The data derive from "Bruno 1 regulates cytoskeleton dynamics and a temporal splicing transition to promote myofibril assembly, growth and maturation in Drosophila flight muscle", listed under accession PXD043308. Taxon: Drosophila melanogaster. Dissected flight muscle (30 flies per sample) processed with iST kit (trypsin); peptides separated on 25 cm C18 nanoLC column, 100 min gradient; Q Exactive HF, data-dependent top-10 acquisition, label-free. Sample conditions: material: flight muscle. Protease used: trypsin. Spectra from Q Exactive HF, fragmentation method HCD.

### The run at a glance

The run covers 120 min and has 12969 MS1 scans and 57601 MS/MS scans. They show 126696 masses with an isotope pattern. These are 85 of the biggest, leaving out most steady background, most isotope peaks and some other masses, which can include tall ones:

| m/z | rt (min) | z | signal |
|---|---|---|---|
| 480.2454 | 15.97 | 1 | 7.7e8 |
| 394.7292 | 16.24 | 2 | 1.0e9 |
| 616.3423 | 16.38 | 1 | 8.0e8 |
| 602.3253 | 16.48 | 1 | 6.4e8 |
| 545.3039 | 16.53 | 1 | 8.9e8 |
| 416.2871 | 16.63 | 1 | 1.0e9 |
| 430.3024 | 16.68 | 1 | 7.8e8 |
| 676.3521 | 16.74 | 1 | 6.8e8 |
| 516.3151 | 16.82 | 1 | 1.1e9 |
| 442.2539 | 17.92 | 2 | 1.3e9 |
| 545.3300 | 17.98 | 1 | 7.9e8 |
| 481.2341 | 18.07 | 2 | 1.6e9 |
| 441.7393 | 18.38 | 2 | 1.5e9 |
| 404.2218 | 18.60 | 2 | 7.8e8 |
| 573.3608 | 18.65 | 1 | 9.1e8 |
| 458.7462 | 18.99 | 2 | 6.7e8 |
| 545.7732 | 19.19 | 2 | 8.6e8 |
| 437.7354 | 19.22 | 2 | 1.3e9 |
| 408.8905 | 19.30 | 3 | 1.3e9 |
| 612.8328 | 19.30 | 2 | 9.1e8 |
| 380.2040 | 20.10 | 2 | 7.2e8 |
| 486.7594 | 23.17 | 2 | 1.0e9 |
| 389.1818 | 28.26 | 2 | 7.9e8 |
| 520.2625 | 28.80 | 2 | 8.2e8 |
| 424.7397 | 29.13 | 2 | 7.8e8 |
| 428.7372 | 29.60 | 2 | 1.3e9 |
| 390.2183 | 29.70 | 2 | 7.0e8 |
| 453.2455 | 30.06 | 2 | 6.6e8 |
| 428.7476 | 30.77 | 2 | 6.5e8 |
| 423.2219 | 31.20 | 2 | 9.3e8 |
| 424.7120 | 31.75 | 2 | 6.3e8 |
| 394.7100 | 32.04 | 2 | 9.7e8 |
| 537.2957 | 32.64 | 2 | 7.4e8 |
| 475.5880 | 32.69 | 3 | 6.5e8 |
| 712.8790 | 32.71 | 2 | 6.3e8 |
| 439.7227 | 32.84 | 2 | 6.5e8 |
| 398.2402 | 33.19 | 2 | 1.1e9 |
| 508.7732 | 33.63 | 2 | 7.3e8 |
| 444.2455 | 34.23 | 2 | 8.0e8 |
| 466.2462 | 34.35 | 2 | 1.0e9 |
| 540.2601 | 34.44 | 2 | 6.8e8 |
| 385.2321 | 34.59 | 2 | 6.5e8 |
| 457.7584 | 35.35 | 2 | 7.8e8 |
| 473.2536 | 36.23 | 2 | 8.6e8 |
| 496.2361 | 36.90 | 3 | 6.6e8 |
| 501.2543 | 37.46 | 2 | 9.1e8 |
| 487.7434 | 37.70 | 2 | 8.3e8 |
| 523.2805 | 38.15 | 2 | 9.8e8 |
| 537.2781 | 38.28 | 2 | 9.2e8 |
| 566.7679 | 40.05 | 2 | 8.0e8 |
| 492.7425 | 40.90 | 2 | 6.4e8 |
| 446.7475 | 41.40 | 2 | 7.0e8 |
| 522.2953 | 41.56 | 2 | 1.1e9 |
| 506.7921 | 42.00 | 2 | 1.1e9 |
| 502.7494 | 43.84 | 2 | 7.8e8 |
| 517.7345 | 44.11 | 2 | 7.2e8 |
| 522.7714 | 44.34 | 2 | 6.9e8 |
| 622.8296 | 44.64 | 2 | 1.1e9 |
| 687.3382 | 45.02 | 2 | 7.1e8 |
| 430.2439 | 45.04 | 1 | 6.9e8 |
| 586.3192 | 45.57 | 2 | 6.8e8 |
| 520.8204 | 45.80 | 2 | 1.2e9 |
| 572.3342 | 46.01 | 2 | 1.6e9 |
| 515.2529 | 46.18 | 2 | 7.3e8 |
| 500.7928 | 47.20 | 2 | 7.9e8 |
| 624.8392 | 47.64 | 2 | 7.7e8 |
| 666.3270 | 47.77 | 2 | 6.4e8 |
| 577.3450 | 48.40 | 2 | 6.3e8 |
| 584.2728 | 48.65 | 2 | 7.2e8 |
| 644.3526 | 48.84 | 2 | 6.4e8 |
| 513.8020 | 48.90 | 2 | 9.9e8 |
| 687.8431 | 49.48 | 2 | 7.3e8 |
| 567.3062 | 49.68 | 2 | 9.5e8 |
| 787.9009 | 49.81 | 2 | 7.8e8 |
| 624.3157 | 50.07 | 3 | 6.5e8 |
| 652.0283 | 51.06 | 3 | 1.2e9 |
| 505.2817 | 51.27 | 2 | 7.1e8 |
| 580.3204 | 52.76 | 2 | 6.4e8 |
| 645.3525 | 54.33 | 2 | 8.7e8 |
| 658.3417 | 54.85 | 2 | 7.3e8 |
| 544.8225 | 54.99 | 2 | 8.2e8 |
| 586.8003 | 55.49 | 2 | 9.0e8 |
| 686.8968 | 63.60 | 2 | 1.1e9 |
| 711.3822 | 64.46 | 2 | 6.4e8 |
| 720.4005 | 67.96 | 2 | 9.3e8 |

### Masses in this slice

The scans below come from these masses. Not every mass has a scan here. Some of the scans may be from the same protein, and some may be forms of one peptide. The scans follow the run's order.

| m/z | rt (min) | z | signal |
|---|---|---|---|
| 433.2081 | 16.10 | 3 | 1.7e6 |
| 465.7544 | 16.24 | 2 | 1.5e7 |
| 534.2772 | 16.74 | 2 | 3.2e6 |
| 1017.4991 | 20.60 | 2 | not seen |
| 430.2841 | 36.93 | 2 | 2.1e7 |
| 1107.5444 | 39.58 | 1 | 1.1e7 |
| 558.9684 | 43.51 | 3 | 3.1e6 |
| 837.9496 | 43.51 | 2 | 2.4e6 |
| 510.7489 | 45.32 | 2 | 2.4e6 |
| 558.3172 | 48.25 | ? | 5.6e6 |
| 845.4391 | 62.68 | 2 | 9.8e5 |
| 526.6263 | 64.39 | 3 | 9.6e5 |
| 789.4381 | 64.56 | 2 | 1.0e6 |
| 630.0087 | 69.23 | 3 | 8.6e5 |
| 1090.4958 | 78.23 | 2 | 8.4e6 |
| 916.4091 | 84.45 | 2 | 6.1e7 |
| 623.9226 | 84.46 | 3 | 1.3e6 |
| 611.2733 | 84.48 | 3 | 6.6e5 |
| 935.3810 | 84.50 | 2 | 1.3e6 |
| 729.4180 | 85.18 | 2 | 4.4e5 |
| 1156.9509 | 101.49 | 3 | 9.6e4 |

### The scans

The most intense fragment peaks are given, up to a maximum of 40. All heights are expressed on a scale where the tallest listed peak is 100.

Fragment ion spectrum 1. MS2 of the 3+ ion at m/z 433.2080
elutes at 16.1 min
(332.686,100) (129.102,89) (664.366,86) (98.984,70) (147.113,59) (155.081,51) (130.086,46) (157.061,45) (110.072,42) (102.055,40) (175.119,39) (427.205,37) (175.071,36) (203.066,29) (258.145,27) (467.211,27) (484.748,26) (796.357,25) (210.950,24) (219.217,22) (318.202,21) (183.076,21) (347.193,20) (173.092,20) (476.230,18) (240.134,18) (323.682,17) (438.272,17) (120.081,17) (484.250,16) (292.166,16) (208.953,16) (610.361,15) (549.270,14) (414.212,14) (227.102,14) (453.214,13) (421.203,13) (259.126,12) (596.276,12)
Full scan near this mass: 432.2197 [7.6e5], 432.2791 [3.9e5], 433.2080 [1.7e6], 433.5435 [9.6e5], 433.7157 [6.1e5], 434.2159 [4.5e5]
Ranked matches:
1) EAEQRAEHAEK	99%
What each peak is:
102.055  a1
110.072  imm(H)
129.102  y1-H2O
130.086  y1-NH3
147.113  y1
173.092  a2
183.076  b2-H2O
258.145  y2-H2O
259.126  y2-NH3
347.193  y3
414.212  internal EQR
427.205  precursor-H2O³⁺
467.211  b8-H2O²⁺
484.250  y4
484.748  y8²⁺
549.270  y9²⁺
596.276  b5-H2O
796.357  b7-H2O

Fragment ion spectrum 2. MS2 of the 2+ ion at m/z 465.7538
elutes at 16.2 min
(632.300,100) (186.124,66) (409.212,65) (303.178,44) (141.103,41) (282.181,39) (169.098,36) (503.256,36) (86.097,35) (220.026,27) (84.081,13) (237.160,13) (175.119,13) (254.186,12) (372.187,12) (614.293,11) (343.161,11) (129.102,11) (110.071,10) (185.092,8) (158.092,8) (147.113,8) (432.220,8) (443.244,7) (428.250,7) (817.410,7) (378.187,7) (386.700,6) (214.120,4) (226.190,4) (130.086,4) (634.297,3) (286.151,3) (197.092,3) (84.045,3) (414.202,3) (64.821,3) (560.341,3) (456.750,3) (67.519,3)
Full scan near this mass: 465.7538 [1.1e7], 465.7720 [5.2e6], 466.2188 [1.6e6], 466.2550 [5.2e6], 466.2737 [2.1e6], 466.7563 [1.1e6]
Ranked matches:
1) LK(+57.02)EAEQR	75%
What each peak is:
84.045  imm(E-H2O)
86.097  imm(L/I)
158.092  y1-NH3
175.119  y1
282.181  b2-NH3
286.151  y2-NH3
303.178  y2
409.212  y6²⁺
428.250  b3
432.220  y3
456.750  precursor-H2O²⁺
503.256  y4
614.293  y5-H2O
632.300  y5
817.410  y6

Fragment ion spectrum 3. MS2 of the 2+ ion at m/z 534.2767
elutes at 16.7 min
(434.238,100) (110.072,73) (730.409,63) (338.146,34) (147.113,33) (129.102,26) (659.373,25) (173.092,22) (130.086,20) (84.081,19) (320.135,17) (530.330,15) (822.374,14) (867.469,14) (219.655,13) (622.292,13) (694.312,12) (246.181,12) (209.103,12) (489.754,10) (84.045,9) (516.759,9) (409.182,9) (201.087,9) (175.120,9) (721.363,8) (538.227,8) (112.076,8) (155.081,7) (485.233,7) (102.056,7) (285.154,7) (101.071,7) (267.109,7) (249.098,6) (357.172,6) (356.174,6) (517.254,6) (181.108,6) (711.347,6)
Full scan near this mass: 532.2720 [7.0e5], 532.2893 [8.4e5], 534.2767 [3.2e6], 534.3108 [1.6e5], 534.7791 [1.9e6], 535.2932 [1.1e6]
Ranked matches:
1) AEHAEK(+27.99)QVK	90%
What each peak is:
84.045  imm(E-H2O)
84.081  imm(K-NH3)
101.071  imm(Q)
102.056  imm(E)
110.072  imm(H)
129.102  y1-H2O
130.086  y1-NH3
147.113  y1
173.092  a2
181.108  internal HA-CO
201.087  b2
209.103  internal HA
246.181  y2
249.098  internal EH-H2O
267.109  internal EH
285.154  internal K(+27.99)Q
320.135  b3-H2O
338.146  b3
409.182  b4
434.238  y7²⁺
485.233  internal AEK(+27.99)Q
489.754  y8-H2O²⁺
530.330  y4
538.227  b5
659.373  y5
694.312  b6
730.409  y6
822.374  b7
867.469  y7

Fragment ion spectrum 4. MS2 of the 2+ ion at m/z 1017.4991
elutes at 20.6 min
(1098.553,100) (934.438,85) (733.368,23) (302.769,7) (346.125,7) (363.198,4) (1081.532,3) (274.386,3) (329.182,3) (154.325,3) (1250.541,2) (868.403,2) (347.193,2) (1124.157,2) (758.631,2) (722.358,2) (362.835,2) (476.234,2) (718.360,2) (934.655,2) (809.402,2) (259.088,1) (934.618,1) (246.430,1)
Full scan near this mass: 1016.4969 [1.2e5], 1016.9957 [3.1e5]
Ranked matches: not identified

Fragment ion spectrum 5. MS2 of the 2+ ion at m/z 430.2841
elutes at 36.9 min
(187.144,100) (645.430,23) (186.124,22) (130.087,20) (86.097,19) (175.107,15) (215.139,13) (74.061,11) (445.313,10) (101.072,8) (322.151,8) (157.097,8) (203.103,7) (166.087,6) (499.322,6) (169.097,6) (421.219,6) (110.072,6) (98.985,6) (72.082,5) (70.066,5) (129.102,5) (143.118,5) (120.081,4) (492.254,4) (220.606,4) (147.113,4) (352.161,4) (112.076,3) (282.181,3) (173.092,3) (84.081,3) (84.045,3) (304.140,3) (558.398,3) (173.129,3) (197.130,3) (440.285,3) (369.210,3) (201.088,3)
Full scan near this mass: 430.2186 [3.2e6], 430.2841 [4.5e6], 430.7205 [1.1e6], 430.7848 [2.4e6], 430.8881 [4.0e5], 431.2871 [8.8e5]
Ranked matches:
1) TLSIK(+57.02)LK	60%
What each peak is:
74.061  a1
84.081  imm(K-NH3)
86.097  imm(L/I)
129.102  y1-H2O
130.087  y1-NH3
147.113  y1
187.144  a2
197.130  b2-H2O
215.139  b2
445.313  y3
499.322  internal LSIK(+57.02)
558.398  y4
645.430  y5

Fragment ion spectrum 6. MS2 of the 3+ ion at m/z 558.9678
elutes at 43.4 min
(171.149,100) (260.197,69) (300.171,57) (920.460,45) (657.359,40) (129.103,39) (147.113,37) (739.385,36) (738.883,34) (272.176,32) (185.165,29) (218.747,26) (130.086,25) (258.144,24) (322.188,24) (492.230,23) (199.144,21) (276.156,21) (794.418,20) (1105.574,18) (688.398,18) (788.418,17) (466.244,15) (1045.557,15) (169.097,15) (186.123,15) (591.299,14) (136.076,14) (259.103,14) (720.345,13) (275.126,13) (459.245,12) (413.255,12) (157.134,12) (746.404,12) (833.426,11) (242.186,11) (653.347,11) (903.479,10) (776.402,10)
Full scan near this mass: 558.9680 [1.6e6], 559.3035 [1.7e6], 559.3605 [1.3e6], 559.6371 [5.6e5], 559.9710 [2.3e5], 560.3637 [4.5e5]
Ranked matches:
1) VVGNSLK(+57.02)SLEVSEEK	90%
What each peak is:
129.103  y1-H2O
130.086  y1-NH3
147.113  y1
171.149  a2
199.144  b2
258.144  y2-H2O
259.103  internal GNS
276.156  y2
492.230  y4
591.299  y5
653.347  y11²⁺
720.345  y6
738.883  y13²⁺
739.385  y13²⁺ 13C
788.418  y14²⁺
833.426  y7
920.460  y8
1105.574  y9

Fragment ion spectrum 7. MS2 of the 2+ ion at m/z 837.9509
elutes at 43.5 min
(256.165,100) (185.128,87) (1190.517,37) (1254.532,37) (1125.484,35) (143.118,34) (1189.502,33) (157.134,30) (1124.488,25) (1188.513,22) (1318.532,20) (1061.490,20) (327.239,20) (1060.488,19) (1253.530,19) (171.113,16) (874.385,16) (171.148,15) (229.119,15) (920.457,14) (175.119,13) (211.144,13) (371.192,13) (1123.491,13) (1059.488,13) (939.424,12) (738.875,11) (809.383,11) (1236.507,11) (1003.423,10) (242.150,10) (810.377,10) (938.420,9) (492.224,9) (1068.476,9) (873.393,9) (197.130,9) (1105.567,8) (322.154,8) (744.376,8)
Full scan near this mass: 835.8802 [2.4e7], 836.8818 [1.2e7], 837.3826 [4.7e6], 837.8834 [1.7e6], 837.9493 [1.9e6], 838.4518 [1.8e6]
Ranked matches:
1) VVGNSLK(+57.02)SLEVSEEK	40%
What each peak is:
171.148  a2
256.165  b3
492.224  y4
738.875  y13²⁺
920.457  y8
1105.567  y9

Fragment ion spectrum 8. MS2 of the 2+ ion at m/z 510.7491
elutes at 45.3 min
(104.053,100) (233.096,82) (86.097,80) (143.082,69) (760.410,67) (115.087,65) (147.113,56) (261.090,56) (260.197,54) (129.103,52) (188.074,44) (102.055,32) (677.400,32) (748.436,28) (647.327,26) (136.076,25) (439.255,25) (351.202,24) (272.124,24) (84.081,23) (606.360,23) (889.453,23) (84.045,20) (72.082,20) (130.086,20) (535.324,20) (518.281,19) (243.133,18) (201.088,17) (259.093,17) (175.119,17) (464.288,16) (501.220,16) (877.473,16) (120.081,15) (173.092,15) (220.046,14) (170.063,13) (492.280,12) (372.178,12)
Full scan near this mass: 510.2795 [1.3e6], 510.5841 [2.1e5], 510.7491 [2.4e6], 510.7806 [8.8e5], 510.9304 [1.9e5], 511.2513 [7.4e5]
Ranked matches:
1) MELEEELK	99%
What each peak is:
84.045  imm(E-H2O)
84.081  imm(K-NH3)
86.097  imm(L/I)
102.055  imm(E)
104.053  imm(M)
129.103  y1-H2O
130.086  y1-NH3
147.113  y1
233.096  a2
243.133  internal EL
259.093  internal EE
260.197  y2
261.090  b2
372.178  internal ELE
501.220  internal ELEE
518.281  y4
647.327  y5
760.410  y6
889.453  y7

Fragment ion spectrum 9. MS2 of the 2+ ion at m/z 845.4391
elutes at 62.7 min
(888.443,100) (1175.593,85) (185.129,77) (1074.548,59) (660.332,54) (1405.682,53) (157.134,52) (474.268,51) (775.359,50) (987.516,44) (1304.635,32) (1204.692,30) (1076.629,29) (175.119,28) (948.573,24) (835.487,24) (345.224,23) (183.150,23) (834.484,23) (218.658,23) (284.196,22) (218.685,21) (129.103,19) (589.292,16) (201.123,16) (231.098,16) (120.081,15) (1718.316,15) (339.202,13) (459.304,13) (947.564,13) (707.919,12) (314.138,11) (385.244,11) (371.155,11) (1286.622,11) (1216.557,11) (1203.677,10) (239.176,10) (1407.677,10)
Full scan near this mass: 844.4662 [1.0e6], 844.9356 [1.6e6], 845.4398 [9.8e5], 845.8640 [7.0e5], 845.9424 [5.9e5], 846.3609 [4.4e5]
Ranked matches: no confident match

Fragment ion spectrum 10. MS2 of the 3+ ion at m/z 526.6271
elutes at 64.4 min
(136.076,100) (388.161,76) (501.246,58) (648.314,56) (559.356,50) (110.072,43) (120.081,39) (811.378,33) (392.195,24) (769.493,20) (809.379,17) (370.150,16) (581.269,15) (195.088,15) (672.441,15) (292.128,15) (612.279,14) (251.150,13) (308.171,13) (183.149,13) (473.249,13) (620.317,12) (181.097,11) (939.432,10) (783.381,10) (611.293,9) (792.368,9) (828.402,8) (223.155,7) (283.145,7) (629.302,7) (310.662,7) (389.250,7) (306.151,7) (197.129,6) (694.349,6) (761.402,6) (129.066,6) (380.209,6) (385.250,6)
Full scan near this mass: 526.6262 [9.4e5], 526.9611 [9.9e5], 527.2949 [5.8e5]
Ranked matches:
1) GHLASDLDPLGILTR	99%
What each peak is:
110.072  imm(H)
195.088  b2
308.171  b3
385.250  y7²⁺
389.250  y3
559.356  y5
581.269  b6
672.441  y6
694.349  b7
769.493  y7
809.379  b8

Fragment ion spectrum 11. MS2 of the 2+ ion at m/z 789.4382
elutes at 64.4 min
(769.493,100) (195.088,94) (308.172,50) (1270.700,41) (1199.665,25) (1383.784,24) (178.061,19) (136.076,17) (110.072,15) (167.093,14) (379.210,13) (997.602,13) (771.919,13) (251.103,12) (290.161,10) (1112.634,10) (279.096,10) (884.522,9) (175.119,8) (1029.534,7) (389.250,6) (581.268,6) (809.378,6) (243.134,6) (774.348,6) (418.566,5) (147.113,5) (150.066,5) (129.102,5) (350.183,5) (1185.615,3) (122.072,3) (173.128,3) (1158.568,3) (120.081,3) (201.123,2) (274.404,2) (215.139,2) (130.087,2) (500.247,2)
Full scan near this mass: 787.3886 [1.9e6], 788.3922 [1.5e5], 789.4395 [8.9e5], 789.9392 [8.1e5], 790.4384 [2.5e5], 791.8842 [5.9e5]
The same neutral mass as scan 10, at another charge and at about the same time. Recurring here: scan 10's b2, b3, b6, b8, y3 and y7.
Ranked matches:
1) GHLASDLDPLGILTR	99%
What each peak is:
110.072  imm(H)
167.093  a2
175.119  y1
195.088  b2
215.139  internal LT
290.161  b3-H2O
308.172  b3
379.210  b4
389.250  y3
581.268  b6
769.493  y7
809.378  b8
884.522  y8
997.602  y9
1112.634  y10
1199.665  y11
1270.700  y12
1383.784  y13

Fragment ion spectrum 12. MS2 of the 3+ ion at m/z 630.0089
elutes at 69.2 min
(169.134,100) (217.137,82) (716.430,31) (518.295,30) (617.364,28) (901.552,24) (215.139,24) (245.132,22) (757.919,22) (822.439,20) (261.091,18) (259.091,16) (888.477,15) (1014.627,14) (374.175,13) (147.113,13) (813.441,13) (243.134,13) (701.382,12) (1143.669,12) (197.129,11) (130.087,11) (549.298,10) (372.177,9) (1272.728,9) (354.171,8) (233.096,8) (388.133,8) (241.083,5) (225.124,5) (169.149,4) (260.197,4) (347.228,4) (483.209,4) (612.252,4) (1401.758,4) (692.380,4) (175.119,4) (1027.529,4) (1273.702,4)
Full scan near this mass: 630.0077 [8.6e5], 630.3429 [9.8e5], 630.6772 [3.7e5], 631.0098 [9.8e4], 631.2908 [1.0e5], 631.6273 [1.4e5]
Ranked matches:
1) IMELEEELK(+57.02)VVGNSLK	90%
What each peak is:
130.087  y1-NH3
147.113  y1
215.139  internal EL-CO
217.137  a2
225.124  internal EL-H2O
233.096  internal ME-CO
241.083  internal EE-H2O
243.134  internal EL
245.132  b2
259.091  internal EE
260.197  y2
261.091  internal ME
347.228  y3
372.177  internal ELE
374.175  b3
388.133  internal EEE
518.295  y5
617.364  y6
692.380  y12-H2O²⁺
701.382  y12²⁺
716.430  y7
757.919  y13²⁺
813.441  y14-H2O²⁺
822.439  y14²⁺
901.552  y8
1014.627  y9
1143.669  y10
1272.728  y11
1401.758  y12

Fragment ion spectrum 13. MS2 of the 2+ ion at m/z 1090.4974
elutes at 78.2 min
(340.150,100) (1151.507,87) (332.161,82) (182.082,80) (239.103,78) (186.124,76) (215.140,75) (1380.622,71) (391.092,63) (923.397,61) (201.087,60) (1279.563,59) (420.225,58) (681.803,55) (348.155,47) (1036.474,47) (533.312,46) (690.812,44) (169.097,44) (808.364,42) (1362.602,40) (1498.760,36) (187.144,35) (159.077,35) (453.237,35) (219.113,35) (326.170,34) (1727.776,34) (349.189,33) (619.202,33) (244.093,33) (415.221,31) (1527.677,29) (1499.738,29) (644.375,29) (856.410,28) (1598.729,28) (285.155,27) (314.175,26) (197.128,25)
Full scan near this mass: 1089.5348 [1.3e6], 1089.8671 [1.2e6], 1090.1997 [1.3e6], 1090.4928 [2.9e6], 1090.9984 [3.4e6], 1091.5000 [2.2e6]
Ranked matches:
1) YK(+57.02)AIC(+57.02)DDLDQTFAELTGY	40%
2) (+57.02)-YKAIC(+57.02)DDLDQTFAELTGY	35%
Too few site-determining ions to place the modification firmly.
What each peak is, taking the likeliest candidate:
159.077  internal TG
182.082  y1
187.144  internal LT-CO
197.128  internal LT-H2O
201.087  internal AE
215.140  internal LT
219.113  internal FA
239.103  y2
244.093  internal DQ
332.161  b2-NH3
340.150  y3
348.155  internal FAE
349.189  b2
391.092  internal C(+57.02)DD
415.221  internal AELT
420.225  b3
453.237  y4
533.312  b4
681.803  b11-H2O²⁺
690.812  b11²⁺
808.364  b6
923.397  b7
1036.474  b8
1151.507  b9
1279.563  b10
1362.602  b11-H2O
1380.622  b11
1527.677  b12
1598.729  b13
1727.776  b14

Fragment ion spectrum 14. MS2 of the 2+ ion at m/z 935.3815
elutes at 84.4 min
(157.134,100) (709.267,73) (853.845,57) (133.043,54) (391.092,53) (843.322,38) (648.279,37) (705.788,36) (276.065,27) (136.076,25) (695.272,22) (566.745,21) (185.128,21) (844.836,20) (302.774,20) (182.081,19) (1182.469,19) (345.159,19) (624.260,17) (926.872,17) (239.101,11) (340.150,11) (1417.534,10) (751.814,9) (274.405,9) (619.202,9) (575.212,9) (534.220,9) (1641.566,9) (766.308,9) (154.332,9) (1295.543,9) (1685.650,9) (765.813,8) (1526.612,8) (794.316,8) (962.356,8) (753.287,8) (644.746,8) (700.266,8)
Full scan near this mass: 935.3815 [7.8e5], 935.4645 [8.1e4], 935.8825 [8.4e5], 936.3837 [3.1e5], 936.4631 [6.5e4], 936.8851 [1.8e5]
Ranked matches:
1) AIC(+57.02)DDLDQTFAELTGY plus a calcium ion in place of two protons (+37.947 Da), site not determined	90%
What each peak is:
133.043  imm(C(cam))
136.076  imm(Y)
157.134  a2
182.081  y1
185.128  b2
239.101  y2
340.150  y3
345.159  b3
391.092  internal C(+57.02)DD
575.212  b5
926.872  precursor-NH3²⁺
1182.469  y10
1295.543  y11
1417.534  b12
1685.650  y14

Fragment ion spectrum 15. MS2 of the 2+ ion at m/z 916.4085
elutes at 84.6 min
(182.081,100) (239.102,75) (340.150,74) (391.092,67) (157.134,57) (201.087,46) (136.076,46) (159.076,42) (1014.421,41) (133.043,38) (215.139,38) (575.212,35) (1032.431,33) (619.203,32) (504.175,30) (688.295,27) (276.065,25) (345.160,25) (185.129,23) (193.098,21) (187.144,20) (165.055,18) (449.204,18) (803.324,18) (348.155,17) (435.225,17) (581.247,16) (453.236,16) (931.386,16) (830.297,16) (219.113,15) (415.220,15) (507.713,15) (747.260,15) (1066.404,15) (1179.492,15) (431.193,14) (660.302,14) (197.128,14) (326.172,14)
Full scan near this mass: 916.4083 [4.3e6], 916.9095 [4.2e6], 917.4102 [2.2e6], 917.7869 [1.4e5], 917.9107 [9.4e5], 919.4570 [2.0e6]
Against scan 14, the neutral mass is about 37.95 Da lighter. Shared peaks include scan 14's b2, b3, b5, y1, y2 and y3.
Ranked matches:
1) AIC(+57.02)DDLDQTFAELTGY	99%
What each peak is:
133.043  imm(C(cam))
136.076  imm(Y)
157.134  a2
159.076  internal TG
182.081  y1
185.129  b2
187.144  internal LT-CO
197.128  internal LT-H2O
201.087  internal AE
215.139  internal LT
219.113  internal FA
239.102  y2
276.065  internal C(+57.02)D
340.150  y3
345.160  b3
348.155  internal FAE
391.092  internal C(+57.02)DD
415.220  internal AELT
435.225  y4-H2O
449.204  internal TFAE
453.236  y4
504.175  internal IC(+57.02)DD
575.212  b5
660.302  a6
688.295  b6
803.324  b7
931.386  b8
1014.421  b9-H2O
1032.431  b9
1179.492  b10

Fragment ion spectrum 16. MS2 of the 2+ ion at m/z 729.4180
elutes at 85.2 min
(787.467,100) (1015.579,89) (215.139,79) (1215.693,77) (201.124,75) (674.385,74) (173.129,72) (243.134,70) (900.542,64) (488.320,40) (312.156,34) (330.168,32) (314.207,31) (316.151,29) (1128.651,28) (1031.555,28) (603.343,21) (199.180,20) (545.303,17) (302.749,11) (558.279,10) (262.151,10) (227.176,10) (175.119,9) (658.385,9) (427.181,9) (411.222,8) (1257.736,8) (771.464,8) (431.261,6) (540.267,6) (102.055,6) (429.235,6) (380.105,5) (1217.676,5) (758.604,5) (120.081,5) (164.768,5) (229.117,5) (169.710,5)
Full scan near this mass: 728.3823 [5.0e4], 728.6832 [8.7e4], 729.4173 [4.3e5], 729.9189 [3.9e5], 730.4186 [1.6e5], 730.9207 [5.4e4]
Ranked matches:
1) LESLDILADLLSR	99%
What each peak is:
102.055  imm(E)
175.119  y1
199.180  internal IL-CO
215.139  a2
227.176  internal IL
229.117  internal LD
243.134  b2
262.151  y2
312.156  b3-H2O
316.151  internal SLD
330.168  b3
429.235  internal SLDI
488.320  y4
540.267  b5-H2O
558.279  b5
603.343  y5
674.385  y6
787.467  y7
900.542  y8
1015.579  y9
1128.651  y10
1215.693  y11
Likely interfering peptide: TVLIMELINNVAK (2+, m/z 729.43): b2 201.124, b3 314.207, y4 431.261, y5 545.303, y6 658.385, y9 1031.555

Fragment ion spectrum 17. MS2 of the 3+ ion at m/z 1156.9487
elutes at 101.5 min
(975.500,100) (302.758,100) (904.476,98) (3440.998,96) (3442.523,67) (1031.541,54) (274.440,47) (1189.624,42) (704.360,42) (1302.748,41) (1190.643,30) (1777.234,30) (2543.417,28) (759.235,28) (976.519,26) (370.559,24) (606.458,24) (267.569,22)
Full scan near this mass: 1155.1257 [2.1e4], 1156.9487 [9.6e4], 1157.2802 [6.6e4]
Ranked matches:
1) IQEAQLSNPELPLGSAEQFLLTLASISELEAR at M+1	55%
What each peak is:
704.360  y6
904.476  y8
975.500  y9
1189.624  y11
1302.748  y12

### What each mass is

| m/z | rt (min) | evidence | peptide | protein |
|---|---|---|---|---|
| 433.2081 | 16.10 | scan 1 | EAEQRAEHAEK | Tm2 |
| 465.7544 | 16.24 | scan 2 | LK(+57.02)EAEQR (uncertain) | Tm2, if the peptide is right |
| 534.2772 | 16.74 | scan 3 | AEHAEK(+27.99)QVK | Tm2 |
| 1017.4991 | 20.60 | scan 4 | no label | - |
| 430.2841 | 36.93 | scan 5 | TLSIK(+57.02)LK (uncertain) | Tm2, if the peptide is right |
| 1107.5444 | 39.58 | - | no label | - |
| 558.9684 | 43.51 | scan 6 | VVGNSLK(+57.02)SLEVSEEK | Tm2 |
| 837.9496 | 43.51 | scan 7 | VVGNSLK(+57.02)SLEVSEEK (only a guess) | Tm2, if the peptide is right |
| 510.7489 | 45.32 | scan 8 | MELEEELK | Tm2 |
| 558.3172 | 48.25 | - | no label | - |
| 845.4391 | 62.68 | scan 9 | no label | - |
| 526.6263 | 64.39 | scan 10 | GHLASDLDPLGILTR | Ogdh1 |
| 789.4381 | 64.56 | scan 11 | GHLASDLDPLGILTR | Ogdh1 |
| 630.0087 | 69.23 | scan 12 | IMELEEELK(+57.02)VVGNSLK | Tm2 |
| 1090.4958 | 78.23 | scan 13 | YK(+57.02)AIC(+57.02)DDLDQTFAELTGY (only a guess) | Tm2, if the peptide is right |
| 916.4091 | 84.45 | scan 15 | AIC(+57.02)DDLDQTFAELTGY | Tm2 |
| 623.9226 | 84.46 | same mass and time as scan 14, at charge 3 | AIC(+57.02)DDLDQTFAELTGY plus a calcium ion in place of two protons (+37.947 Da), site not determined | Tm2 |
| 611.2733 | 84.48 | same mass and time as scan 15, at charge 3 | AIC(+57.02)DDLDQTFAELTGY | Tm2 |
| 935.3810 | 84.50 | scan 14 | AIC(+57.02)DDLDQTFAELTGY with a calcium ion in place of two protons (+37.947 Da); the site is not settled | Tm2 |
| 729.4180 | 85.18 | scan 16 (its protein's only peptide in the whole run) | LESLDILADLLSR | Cand1 (rests on one peptide) |
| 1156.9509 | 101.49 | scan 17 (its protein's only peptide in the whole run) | IQEAQLSNPELPLGSAEQFLLTLASISELEAR at M+1 (uncertain) | Fhos, if the peptide is right (rests on one peptide) |

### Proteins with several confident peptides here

- Scans 1, 3, 6, 8, 12, 14 and 15: 6 peptides of Tropomyosin-2 (Tm2, P09491). These scans cover residues 190-213, 234-247 and 269-284 of its 284 residues. Scans 2, 5, 7 and 13 may belong here too.